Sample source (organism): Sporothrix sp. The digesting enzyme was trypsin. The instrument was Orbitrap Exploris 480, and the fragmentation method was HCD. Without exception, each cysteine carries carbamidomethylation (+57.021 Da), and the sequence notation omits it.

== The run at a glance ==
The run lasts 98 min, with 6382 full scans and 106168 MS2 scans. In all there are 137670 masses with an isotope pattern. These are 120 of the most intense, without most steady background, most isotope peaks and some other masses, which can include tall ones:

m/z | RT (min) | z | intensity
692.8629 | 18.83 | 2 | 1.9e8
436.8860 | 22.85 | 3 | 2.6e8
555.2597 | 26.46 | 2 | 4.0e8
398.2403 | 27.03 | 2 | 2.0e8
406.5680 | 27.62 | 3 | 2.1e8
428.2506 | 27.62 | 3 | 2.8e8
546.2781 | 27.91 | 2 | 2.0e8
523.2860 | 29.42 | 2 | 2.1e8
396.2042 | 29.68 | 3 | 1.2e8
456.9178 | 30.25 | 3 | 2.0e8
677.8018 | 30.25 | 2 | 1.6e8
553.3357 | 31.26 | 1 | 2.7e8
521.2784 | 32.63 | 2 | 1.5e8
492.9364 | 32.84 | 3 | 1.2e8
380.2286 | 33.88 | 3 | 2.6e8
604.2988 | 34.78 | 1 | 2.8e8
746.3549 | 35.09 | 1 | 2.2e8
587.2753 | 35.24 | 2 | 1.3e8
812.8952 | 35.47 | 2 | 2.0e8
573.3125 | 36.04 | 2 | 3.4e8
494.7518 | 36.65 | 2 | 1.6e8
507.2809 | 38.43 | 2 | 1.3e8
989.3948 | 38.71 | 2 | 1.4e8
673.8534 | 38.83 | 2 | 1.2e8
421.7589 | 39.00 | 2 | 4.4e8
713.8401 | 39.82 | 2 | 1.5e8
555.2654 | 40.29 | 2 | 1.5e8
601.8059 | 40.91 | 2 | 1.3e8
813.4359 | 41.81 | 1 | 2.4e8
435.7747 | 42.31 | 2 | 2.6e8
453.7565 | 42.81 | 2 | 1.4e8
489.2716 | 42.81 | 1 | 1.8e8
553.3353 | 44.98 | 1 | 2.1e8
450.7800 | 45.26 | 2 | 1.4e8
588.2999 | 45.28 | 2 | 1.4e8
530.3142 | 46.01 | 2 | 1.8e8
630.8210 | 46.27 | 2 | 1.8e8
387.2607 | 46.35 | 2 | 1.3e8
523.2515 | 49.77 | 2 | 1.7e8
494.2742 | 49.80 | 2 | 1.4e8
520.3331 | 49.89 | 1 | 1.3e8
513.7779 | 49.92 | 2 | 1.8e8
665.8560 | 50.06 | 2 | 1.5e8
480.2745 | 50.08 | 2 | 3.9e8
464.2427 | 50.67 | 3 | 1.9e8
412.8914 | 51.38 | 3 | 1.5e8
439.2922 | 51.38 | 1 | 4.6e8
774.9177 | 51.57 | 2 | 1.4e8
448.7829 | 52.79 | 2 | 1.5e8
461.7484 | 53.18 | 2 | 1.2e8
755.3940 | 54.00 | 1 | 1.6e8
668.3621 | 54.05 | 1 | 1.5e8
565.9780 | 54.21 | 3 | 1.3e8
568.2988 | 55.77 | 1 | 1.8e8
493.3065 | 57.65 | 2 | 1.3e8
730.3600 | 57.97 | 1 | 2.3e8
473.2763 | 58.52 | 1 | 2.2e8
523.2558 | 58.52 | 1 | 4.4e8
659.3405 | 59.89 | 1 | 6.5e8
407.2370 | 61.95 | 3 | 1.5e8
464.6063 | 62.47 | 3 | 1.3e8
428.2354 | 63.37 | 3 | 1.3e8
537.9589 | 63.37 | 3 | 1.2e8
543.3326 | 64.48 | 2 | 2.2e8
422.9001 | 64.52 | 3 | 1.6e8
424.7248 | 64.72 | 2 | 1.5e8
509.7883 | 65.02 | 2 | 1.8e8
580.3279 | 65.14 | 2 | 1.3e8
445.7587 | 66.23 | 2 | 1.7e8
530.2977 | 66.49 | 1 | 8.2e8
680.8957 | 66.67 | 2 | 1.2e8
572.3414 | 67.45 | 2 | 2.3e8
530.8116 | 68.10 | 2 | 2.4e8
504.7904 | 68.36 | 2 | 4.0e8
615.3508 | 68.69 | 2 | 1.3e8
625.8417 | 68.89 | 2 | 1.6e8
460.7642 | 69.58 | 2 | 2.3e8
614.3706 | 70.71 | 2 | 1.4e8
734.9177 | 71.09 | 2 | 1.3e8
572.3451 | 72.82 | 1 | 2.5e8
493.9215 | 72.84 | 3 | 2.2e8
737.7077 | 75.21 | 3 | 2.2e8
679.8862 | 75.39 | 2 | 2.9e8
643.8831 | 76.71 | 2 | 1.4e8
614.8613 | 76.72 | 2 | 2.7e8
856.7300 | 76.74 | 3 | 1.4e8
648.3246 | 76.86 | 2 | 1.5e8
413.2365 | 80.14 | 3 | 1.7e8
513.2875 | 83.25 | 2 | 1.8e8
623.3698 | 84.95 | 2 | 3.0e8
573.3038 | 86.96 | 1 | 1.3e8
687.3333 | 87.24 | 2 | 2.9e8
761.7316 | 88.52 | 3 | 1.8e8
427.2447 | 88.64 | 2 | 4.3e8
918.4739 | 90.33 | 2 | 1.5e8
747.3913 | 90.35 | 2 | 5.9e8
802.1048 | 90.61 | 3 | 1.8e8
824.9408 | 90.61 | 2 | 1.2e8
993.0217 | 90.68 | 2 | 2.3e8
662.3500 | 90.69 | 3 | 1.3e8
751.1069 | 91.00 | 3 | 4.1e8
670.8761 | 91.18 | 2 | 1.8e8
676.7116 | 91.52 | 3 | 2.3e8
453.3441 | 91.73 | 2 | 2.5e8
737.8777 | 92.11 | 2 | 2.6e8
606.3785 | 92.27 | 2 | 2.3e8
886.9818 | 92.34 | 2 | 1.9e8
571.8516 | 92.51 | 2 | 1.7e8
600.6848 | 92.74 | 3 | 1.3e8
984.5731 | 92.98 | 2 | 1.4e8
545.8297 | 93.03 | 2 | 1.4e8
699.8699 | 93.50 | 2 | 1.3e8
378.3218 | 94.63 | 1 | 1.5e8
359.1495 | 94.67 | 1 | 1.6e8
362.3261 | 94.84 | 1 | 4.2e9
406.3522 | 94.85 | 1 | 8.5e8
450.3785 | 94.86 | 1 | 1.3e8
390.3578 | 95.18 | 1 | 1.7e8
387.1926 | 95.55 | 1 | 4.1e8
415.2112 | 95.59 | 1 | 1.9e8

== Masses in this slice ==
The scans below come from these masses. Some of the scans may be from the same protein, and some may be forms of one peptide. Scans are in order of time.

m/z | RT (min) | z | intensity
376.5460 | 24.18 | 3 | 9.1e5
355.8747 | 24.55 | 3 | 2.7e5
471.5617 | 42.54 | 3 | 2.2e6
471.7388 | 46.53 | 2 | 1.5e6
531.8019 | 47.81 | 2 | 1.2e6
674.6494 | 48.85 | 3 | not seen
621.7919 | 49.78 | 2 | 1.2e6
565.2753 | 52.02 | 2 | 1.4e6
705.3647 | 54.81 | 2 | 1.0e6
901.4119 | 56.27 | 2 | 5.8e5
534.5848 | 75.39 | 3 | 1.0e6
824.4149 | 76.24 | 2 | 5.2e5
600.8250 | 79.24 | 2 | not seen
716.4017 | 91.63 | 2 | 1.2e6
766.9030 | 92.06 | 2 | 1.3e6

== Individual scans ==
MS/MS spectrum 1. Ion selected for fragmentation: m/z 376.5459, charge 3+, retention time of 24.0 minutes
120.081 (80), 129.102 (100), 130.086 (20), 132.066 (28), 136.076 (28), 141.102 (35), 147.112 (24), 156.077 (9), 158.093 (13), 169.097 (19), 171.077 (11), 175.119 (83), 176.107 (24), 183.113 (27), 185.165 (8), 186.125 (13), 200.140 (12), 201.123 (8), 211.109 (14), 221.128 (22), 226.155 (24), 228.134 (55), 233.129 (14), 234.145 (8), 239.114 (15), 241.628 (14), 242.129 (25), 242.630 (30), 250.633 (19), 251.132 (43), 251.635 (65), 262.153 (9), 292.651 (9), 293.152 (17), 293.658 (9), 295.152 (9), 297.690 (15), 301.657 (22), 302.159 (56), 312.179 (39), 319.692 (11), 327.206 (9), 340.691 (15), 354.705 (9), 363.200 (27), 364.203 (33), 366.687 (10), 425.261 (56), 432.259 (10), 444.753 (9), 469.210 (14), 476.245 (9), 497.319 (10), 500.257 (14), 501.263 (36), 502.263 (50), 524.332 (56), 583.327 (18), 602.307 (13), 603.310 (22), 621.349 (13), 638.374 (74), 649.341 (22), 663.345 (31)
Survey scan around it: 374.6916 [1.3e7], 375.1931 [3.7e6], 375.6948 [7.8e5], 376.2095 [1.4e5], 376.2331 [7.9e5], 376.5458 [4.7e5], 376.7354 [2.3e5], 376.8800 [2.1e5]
Proposed sequence: PAAPKPNFASK
Confidence in the match: likely
Other candidates: -
Peak annotations: y1-H2O+ (129.102), immonium F (120.081), a2+ (141.102), y6+ (663.345), y1+ (147.112), y1-NH3+ (130.086), b2+ (169.097), y8++ (444.753), y2+ (234.145)

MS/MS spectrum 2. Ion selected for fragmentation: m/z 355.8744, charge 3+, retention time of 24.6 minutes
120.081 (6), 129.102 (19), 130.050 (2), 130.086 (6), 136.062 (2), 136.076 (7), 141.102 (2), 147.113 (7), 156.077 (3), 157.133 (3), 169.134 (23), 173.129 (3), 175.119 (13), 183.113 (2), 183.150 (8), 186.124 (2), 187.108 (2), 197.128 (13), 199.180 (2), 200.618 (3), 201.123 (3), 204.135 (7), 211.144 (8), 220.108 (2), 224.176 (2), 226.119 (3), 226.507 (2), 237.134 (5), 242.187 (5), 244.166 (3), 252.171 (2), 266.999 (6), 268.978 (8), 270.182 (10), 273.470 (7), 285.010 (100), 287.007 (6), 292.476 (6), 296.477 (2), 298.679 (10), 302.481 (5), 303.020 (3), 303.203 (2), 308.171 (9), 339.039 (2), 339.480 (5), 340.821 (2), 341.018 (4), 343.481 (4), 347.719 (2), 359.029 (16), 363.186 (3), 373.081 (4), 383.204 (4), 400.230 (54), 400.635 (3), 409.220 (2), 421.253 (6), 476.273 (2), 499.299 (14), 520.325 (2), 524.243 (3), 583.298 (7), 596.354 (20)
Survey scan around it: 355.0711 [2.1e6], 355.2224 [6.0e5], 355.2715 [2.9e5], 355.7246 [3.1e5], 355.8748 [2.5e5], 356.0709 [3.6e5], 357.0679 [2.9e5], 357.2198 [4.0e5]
Proposed sequence: VHAIVNEVGK
Confidence in the match: very likely
Other candidates: -
Peak annotations: y1-H2O+ (129.102), b3+ (308.171), y2+ (204.135), y1+ (147.113), y1-NH3+ (130.086), b4+ (421.253), b2+ (237.134), y3+ (303.203), y2-H2O+ (186.124), b5+ (520.325), y2-NH3+ (187.108)

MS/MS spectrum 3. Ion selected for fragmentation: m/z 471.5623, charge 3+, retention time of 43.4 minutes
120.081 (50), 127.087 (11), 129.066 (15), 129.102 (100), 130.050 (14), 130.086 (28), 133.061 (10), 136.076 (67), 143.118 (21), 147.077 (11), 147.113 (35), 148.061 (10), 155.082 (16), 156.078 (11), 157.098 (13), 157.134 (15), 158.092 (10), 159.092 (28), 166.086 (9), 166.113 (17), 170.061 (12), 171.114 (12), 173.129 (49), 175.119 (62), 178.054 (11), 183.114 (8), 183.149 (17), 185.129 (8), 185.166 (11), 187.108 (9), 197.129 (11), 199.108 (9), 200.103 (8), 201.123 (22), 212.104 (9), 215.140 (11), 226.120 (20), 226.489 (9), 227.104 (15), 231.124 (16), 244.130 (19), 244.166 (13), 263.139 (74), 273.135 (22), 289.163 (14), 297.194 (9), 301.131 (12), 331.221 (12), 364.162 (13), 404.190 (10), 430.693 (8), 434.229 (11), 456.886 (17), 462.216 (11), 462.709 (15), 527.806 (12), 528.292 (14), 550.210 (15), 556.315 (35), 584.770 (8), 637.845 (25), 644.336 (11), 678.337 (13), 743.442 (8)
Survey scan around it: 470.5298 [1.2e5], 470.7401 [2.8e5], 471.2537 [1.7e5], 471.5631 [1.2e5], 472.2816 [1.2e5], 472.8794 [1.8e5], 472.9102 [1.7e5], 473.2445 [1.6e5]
Proposed sequence: no peptide assigned

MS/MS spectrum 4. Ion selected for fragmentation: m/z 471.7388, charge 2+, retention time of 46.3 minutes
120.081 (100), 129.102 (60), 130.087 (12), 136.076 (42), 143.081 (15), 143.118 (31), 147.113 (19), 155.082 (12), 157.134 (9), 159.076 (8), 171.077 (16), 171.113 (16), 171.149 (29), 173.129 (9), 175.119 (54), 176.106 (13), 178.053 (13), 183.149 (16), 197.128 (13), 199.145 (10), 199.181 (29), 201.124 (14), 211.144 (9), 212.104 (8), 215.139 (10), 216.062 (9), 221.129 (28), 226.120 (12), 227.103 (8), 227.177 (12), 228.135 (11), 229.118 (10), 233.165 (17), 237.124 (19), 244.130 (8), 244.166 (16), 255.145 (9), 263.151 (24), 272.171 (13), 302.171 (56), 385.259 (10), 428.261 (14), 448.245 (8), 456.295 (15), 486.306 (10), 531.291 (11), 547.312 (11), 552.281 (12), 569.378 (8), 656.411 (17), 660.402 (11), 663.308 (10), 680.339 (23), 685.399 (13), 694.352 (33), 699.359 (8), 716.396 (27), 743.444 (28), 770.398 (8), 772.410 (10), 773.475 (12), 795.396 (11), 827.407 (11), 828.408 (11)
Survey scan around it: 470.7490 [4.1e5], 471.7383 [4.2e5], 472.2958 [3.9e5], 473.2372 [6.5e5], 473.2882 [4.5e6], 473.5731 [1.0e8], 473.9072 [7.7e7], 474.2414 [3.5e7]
Proposed sequence: FTYNLER
Confidence in the match: very likely
Other candidates: -
Peak annotations: immonium F (120.081), y1+ (175.119), immonium Y (136.076), y5+ (694.352), a2+ (221.129), y4+ (531.291), y6+ (795.396)

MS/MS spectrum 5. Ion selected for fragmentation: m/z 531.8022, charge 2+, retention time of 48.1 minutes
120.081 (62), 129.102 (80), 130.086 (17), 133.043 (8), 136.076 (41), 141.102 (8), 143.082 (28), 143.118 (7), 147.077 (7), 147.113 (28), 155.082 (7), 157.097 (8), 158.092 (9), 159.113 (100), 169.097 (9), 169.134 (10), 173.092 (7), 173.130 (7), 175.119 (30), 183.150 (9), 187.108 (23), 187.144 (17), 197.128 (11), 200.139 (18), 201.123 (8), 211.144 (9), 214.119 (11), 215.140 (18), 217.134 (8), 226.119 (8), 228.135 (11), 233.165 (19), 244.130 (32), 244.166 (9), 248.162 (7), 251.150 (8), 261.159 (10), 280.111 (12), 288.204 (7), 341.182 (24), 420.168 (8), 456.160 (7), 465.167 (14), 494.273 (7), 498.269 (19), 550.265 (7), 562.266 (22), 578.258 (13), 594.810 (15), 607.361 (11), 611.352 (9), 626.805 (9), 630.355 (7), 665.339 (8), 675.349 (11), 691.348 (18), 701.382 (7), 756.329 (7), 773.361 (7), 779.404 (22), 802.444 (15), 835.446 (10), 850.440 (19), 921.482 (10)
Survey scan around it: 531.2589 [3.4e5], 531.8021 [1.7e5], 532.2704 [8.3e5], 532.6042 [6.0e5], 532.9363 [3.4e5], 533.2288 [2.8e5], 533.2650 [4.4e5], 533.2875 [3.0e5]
Proposed sequence: FLTALQGAGGK
Confidence in the match: near certain
Other candidates: -
Peak annotations: y1-H2O+ (129.102), immonium F (120.081), y3-NH3+ (244.130), y1+ (147.113), y2-NH3+ (187.108), a2+ (233.165), y1-NH3+ (130.086), b8+ (802.444), b2+ (261.159), y7+ (630.355)

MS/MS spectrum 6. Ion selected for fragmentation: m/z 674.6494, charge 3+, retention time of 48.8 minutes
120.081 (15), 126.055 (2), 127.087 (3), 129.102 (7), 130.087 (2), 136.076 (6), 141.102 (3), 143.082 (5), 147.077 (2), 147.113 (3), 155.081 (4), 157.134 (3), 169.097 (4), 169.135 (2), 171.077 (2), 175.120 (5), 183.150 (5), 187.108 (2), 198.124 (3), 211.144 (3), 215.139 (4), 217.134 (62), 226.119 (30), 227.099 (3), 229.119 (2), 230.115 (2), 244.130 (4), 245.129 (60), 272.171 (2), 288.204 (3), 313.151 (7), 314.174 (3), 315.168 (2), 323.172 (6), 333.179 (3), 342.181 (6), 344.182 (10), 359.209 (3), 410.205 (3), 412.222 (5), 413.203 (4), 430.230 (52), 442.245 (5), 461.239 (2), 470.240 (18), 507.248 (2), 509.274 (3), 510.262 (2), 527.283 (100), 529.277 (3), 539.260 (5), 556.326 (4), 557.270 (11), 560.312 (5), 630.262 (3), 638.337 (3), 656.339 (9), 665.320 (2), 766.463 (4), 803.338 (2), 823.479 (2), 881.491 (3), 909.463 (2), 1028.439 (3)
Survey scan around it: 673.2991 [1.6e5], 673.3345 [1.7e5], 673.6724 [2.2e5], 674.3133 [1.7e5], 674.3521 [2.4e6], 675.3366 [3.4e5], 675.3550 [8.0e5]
Proposed sequence: not identified

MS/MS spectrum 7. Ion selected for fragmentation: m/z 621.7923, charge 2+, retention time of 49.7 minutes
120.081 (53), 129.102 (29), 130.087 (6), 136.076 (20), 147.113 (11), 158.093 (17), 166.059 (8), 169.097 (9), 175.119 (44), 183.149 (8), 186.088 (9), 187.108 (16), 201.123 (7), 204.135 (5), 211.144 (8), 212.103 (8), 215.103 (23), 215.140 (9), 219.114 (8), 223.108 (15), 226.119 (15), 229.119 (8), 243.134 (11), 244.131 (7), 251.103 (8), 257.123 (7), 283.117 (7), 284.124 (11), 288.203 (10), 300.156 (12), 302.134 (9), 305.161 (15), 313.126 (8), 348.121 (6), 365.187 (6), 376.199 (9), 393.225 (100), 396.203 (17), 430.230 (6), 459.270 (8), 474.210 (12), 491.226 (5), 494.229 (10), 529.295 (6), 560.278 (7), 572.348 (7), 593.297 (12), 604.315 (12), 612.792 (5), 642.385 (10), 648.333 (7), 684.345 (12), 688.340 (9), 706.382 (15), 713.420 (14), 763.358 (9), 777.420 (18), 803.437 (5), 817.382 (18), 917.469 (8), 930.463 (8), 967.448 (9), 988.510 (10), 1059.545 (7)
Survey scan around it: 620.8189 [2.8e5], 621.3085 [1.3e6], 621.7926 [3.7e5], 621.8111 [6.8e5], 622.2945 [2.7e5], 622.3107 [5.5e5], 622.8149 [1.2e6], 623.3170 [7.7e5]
Proposed sequence: GAFGFDGSSNVGK
Confidence in the match: very likely
Other candidates: -
Peak annotations: immonium F (120.081), y1-H2O+ (129.102), y2-NH3+ (187.108), y1+ (147.113), y10+ (967.448), y8+ (763.358), y7+ (648.333), y1-NH3+ (130.087), precursor-H2O++ (612.792), y2+ (204.135)

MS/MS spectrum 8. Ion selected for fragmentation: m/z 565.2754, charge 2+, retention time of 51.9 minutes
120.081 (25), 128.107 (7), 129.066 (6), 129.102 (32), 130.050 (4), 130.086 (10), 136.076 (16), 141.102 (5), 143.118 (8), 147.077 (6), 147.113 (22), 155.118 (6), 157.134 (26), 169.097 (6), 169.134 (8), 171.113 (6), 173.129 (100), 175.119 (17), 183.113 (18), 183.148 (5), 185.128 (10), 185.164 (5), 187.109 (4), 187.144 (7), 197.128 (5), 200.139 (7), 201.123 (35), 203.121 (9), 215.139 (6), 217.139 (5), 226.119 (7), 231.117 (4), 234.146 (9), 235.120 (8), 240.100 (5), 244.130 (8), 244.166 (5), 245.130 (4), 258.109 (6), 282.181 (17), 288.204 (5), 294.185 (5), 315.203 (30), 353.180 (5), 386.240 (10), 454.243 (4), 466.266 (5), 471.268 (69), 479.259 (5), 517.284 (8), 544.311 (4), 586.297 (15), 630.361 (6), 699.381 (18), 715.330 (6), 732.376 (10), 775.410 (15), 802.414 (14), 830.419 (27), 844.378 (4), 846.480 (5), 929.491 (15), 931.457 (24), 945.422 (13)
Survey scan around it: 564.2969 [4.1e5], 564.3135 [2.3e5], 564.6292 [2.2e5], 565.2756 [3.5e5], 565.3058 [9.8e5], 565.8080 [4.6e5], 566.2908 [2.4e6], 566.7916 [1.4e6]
Proposed sequence: ALTEEEYFK
Confidence in the match: near certain
Other candidates: -
Peak annotations: y1-H2O+ (129.102), a2+ (157.134), immonium F (120.081), y1+ (147.113), immonium Y (136.076), y7+ (945.422), y1-NH3+ (130.086), b2+ (185.128), y5+ (715.330), y2+ (294.185), y6+ (844.378)

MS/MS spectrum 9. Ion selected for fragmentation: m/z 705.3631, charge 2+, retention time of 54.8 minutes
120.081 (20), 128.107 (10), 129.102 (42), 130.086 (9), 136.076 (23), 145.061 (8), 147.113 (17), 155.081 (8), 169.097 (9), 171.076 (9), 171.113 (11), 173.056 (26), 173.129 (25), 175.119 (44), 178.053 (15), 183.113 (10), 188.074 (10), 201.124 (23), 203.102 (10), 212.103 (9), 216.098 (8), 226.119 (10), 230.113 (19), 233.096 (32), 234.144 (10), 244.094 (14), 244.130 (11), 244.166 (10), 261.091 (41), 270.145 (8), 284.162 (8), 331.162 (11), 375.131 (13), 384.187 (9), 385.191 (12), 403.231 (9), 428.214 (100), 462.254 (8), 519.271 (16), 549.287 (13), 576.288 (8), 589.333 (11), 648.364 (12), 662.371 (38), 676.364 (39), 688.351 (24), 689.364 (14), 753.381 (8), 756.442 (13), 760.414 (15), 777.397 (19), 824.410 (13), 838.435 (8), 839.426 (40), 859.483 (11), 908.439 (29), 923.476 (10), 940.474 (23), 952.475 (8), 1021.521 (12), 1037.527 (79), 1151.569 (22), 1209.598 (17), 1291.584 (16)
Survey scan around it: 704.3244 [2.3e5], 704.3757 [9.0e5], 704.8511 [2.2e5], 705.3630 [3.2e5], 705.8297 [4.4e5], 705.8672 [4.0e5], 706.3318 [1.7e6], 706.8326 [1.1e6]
Proposed sequence: VTSTLMEVSSVEK
Confidence in the match: near certain
Other candidates: -
Peak annotations: y1-H2O+ (129.102), y8+ (908.439), a2+ (173.129), b2+ (201.124), y7+ (777.397), y1+ (147.113), y11+ (1209.598), y5+ (549.287), y9+ (1021.521), b2-H2O+ (183.113), y1-NH3+ (130.086), y4+ (462.254), b3-H2O+ (270.145)

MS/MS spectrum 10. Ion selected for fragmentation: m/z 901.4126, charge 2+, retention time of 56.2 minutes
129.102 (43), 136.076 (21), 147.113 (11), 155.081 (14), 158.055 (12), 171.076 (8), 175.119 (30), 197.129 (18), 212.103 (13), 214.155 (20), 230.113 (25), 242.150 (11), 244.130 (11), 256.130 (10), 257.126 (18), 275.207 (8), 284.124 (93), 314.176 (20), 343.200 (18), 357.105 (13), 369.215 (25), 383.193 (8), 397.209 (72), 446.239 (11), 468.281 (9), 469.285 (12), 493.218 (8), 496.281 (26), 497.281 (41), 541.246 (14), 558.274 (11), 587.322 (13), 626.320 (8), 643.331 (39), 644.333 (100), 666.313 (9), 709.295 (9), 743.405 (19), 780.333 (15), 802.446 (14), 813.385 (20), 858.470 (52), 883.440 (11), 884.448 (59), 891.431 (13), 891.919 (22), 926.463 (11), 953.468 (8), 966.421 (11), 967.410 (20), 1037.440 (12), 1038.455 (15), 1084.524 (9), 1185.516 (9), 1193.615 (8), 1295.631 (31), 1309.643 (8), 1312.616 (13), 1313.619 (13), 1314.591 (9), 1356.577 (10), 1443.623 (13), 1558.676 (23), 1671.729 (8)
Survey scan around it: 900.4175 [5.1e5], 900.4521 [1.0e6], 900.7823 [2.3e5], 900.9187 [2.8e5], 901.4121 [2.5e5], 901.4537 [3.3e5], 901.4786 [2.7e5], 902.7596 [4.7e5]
Proposed sequence: no peptide assigned

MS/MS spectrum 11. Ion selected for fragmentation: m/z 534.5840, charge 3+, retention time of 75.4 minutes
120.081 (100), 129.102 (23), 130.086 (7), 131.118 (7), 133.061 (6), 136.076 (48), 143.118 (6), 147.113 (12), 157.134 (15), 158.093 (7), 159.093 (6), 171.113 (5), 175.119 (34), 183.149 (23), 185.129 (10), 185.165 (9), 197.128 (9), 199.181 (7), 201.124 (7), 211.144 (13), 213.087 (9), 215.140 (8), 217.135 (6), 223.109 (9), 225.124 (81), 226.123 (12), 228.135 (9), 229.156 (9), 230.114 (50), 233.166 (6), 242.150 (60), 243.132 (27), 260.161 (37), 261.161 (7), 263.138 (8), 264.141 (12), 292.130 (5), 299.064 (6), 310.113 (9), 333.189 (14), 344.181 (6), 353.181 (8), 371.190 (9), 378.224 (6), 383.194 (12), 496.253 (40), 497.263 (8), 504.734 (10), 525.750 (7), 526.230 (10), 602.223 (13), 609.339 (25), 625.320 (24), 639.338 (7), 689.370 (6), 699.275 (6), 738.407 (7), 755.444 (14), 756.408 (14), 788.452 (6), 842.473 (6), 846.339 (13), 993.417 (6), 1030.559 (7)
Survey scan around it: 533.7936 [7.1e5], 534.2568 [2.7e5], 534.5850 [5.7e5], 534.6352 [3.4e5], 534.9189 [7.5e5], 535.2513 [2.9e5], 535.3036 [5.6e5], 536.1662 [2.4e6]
Proposed sequence: YEHGDPFFLYTGR
Confidence in the match: near certain
Other candidates: -
Peak annotations: immonium F (120.081), immonium Y (136.076), y4+ (496.253), y1+ (175.119), y5+ (609.339), y6+ (756.408), y3+ (333.189), b7+ (846.339), b5+ (602.223), int. HGD (310.113), y1-NH3+ (158.093), b8+ (993.417), b6+ (699.275)

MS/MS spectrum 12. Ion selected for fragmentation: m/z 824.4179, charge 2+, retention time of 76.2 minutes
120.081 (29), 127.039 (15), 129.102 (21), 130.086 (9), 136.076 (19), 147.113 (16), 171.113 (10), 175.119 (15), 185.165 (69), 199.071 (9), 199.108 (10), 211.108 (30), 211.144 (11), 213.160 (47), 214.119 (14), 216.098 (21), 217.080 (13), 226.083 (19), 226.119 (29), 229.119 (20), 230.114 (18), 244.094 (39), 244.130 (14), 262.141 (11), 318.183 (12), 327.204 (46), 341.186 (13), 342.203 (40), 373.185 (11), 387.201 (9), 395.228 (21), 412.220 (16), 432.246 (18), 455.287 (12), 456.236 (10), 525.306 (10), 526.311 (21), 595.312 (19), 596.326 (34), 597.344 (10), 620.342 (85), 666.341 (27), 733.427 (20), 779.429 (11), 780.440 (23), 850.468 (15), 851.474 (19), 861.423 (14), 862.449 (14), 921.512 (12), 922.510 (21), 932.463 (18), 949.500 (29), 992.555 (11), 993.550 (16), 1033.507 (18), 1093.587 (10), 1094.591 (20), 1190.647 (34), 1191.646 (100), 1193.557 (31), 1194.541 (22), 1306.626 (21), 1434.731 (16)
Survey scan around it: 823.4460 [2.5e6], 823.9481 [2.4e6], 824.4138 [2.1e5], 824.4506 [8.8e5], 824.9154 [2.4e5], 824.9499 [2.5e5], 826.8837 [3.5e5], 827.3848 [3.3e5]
Proposed sequence: [Acetyl]-SVILCTAGYDHTIR
Confidence in the match: very likely
Other candidates: -
Peak annotations: b3+ (342.203), b2-H2O+ (211.108), y11+ (1306.626), y4+ (526.311), b2+ (229.119), immonium Y (136.076), y9+ (1033.507), y8+ (932.463), y1+ (175.119), y7+ (861.423), b4+ (455.287)
Likely co-fragmented peptide: IVNEPTAAAIAYGLDK/2 at m/z 823.45, with y1+ (147.113), b2+ (213.160), y2+ (262.141), b3+ (327.204), y4+ (432.246), y5+ (595.312), y7+ (779.429), y8+ (850.468), y9+ (921.512), y11+ (1093.587), y12+ (1190.647)

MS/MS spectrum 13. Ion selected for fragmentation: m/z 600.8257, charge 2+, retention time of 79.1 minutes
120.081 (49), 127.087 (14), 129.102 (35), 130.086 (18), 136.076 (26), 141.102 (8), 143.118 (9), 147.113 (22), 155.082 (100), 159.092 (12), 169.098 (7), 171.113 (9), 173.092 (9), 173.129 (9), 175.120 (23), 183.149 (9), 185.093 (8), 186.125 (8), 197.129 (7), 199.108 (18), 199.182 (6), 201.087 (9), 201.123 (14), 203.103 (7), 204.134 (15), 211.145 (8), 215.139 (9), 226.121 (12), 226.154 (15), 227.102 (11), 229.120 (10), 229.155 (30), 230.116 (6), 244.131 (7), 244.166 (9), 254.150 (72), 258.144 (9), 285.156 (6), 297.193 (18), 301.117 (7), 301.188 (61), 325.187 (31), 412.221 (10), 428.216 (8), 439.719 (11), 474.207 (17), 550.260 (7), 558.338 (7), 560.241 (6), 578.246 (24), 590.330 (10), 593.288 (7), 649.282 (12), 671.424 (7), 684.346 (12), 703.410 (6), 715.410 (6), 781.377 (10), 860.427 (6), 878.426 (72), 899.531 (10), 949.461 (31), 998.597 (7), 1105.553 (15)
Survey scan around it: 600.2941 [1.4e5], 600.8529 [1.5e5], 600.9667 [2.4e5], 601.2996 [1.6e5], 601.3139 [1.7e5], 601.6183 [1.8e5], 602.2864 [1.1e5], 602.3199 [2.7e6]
Proposed sequence: LGNYFFAIQK
Confidence in the match: very likely
Other candidates: -
Peak annotations: immonium F (120.081), y1-H2O+ (129.102), immonium Y (136.076), y1+ (147.113), y1-NH3+ (130.086), b2+ (171.113), a2+ (143.118), y2-NH3+ (258.144), b3+ (285.156)

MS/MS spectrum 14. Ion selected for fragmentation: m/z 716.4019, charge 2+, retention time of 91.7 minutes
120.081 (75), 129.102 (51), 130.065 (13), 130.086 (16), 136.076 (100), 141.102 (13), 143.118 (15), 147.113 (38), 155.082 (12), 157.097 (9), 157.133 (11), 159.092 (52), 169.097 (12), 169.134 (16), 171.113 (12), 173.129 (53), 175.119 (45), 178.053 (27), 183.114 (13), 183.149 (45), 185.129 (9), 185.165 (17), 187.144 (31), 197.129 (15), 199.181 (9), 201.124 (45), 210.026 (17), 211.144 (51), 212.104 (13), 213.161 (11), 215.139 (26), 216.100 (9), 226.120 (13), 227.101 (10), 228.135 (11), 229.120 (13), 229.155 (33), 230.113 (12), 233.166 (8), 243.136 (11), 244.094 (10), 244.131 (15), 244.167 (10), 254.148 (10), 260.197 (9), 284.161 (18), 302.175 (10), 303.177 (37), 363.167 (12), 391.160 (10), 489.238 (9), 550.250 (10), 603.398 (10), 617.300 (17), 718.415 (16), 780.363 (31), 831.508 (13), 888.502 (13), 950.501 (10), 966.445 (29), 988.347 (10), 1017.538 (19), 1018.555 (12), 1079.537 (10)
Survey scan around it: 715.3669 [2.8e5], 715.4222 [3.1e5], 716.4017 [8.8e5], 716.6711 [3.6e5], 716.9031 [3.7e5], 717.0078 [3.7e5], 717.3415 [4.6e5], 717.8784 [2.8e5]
Proposed sequence: SLTLEDAETLVLK
Confidence in the match: near certain
Other candidates: -
Peak annotations: a2+ (173.129), y1-H2O+ (129.102), b2+ (201.124), y1+ (147.113), y9+ (1017.538), b3-H2O+ (284.161), y1-NH3+ (130.086), y8+ (888.502), b2-H2O+ (183.114), b3+ (302.175), y2+ (260.197)

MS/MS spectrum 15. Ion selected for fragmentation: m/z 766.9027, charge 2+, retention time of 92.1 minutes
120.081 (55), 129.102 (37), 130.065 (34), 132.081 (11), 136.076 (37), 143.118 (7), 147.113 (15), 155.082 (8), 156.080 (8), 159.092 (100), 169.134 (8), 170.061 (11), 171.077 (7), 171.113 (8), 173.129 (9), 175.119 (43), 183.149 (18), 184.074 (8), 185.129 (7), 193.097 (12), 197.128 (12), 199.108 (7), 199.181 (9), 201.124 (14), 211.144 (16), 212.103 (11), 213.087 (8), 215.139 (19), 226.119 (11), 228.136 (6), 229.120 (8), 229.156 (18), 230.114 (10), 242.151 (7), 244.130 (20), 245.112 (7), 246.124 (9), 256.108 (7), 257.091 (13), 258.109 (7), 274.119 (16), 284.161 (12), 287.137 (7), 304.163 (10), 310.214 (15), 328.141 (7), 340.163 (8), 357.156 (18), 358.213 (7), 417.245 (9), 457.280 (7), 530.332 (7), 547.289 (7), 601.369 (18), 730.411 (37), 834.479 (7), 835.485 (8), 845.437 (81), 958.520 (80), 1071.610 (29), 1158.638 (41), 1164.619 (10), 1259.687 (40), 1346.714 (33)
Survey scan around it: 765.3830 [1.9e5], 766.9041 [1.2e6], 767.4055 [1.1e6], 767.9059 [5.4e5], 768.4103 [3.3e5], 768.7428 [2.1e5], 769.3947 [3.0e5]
Proposed sequence: WSTSLIDEALLER
Confidence in the match: near certain
Other candidates: -
Peak annotations: immonium W (159.092), y7+ (845.437), y8+ (958.520), y1+ (175.119), y10+ (1158.638), y11+ (1259.687), y6+ (730.411), y12+ (1346.714), y9+ (1071.610), y5+ (601.369), b3-H2O+ (357.156), b2+ (274.119), int. SL (201.124), y2+ (304.163), int. SL-CO (173.129), a2+ (246.124), y3+ (417.245), int. ID (229.120), int. AL (185.129), y4+ (530.332), y2-NH3+ (287.137), b2-H2O+ (256.108)

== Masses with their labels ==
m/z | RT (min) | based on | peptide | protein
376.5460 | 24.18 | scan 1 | PAAPKPNFASK (uncertain) | SH3 domain-containing protein (A0ABP0APH0), if the peptide is right
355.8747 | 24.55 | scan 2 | VHAIVNEVGK | APM4
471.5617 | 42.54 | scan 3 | unknown | -
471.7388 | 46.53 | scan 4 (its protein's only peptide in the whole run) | FTYNLER | Wings apart-like protein C-terminal domain-containing protein (A0ABP0AYC8) (rests on one peptide)
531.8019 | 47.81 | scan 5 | FLTALQGAGGK | WRS1
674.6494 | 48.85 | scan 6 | unknown | -
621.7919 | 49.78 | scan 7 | GAFGFDGSSNVGK | WRS1
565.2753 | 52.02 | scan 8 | ALTEEEYFK | Farnesyl diphosphate synthase (A0ABP0BQK2)
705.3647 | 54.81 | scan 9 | VTSTLMEVSSVEK | PUP2
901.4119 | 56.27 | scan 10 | unknown | -
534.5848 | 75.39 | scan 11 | YEHGDPFFLYTGR | WRS1
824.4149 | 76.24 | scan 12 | [Acetyl]-SVILCTAGYDHTIR | LST8
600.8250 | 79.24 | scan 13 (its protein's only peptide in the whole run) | LGNYFFAIQK | COQ3 (rests on one peptide)
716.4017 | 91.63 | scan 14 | SLTLEDAETLVLK | PUP2
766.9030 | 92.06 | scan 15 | WSTSLIDEALLER | WRS1

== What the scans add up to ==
- Scans 5, 7, 11 and 15: 4 peptides of tryptophan--tRNA ligase (WRS1, A0ABP0CZJ3, Sporothrix eucalyptigena). These scans cover residues 48-60, 91-103, 205-217 and 290-300 of its 454 residues.
- Scans 9 and 14: 2 peptides of Proteasome subunit alpha type (PUP2, A0ABP0BAL3, Sporothrix eucalyptigena). These scans cover residues 54-66 and 197-209 of its 253 residues.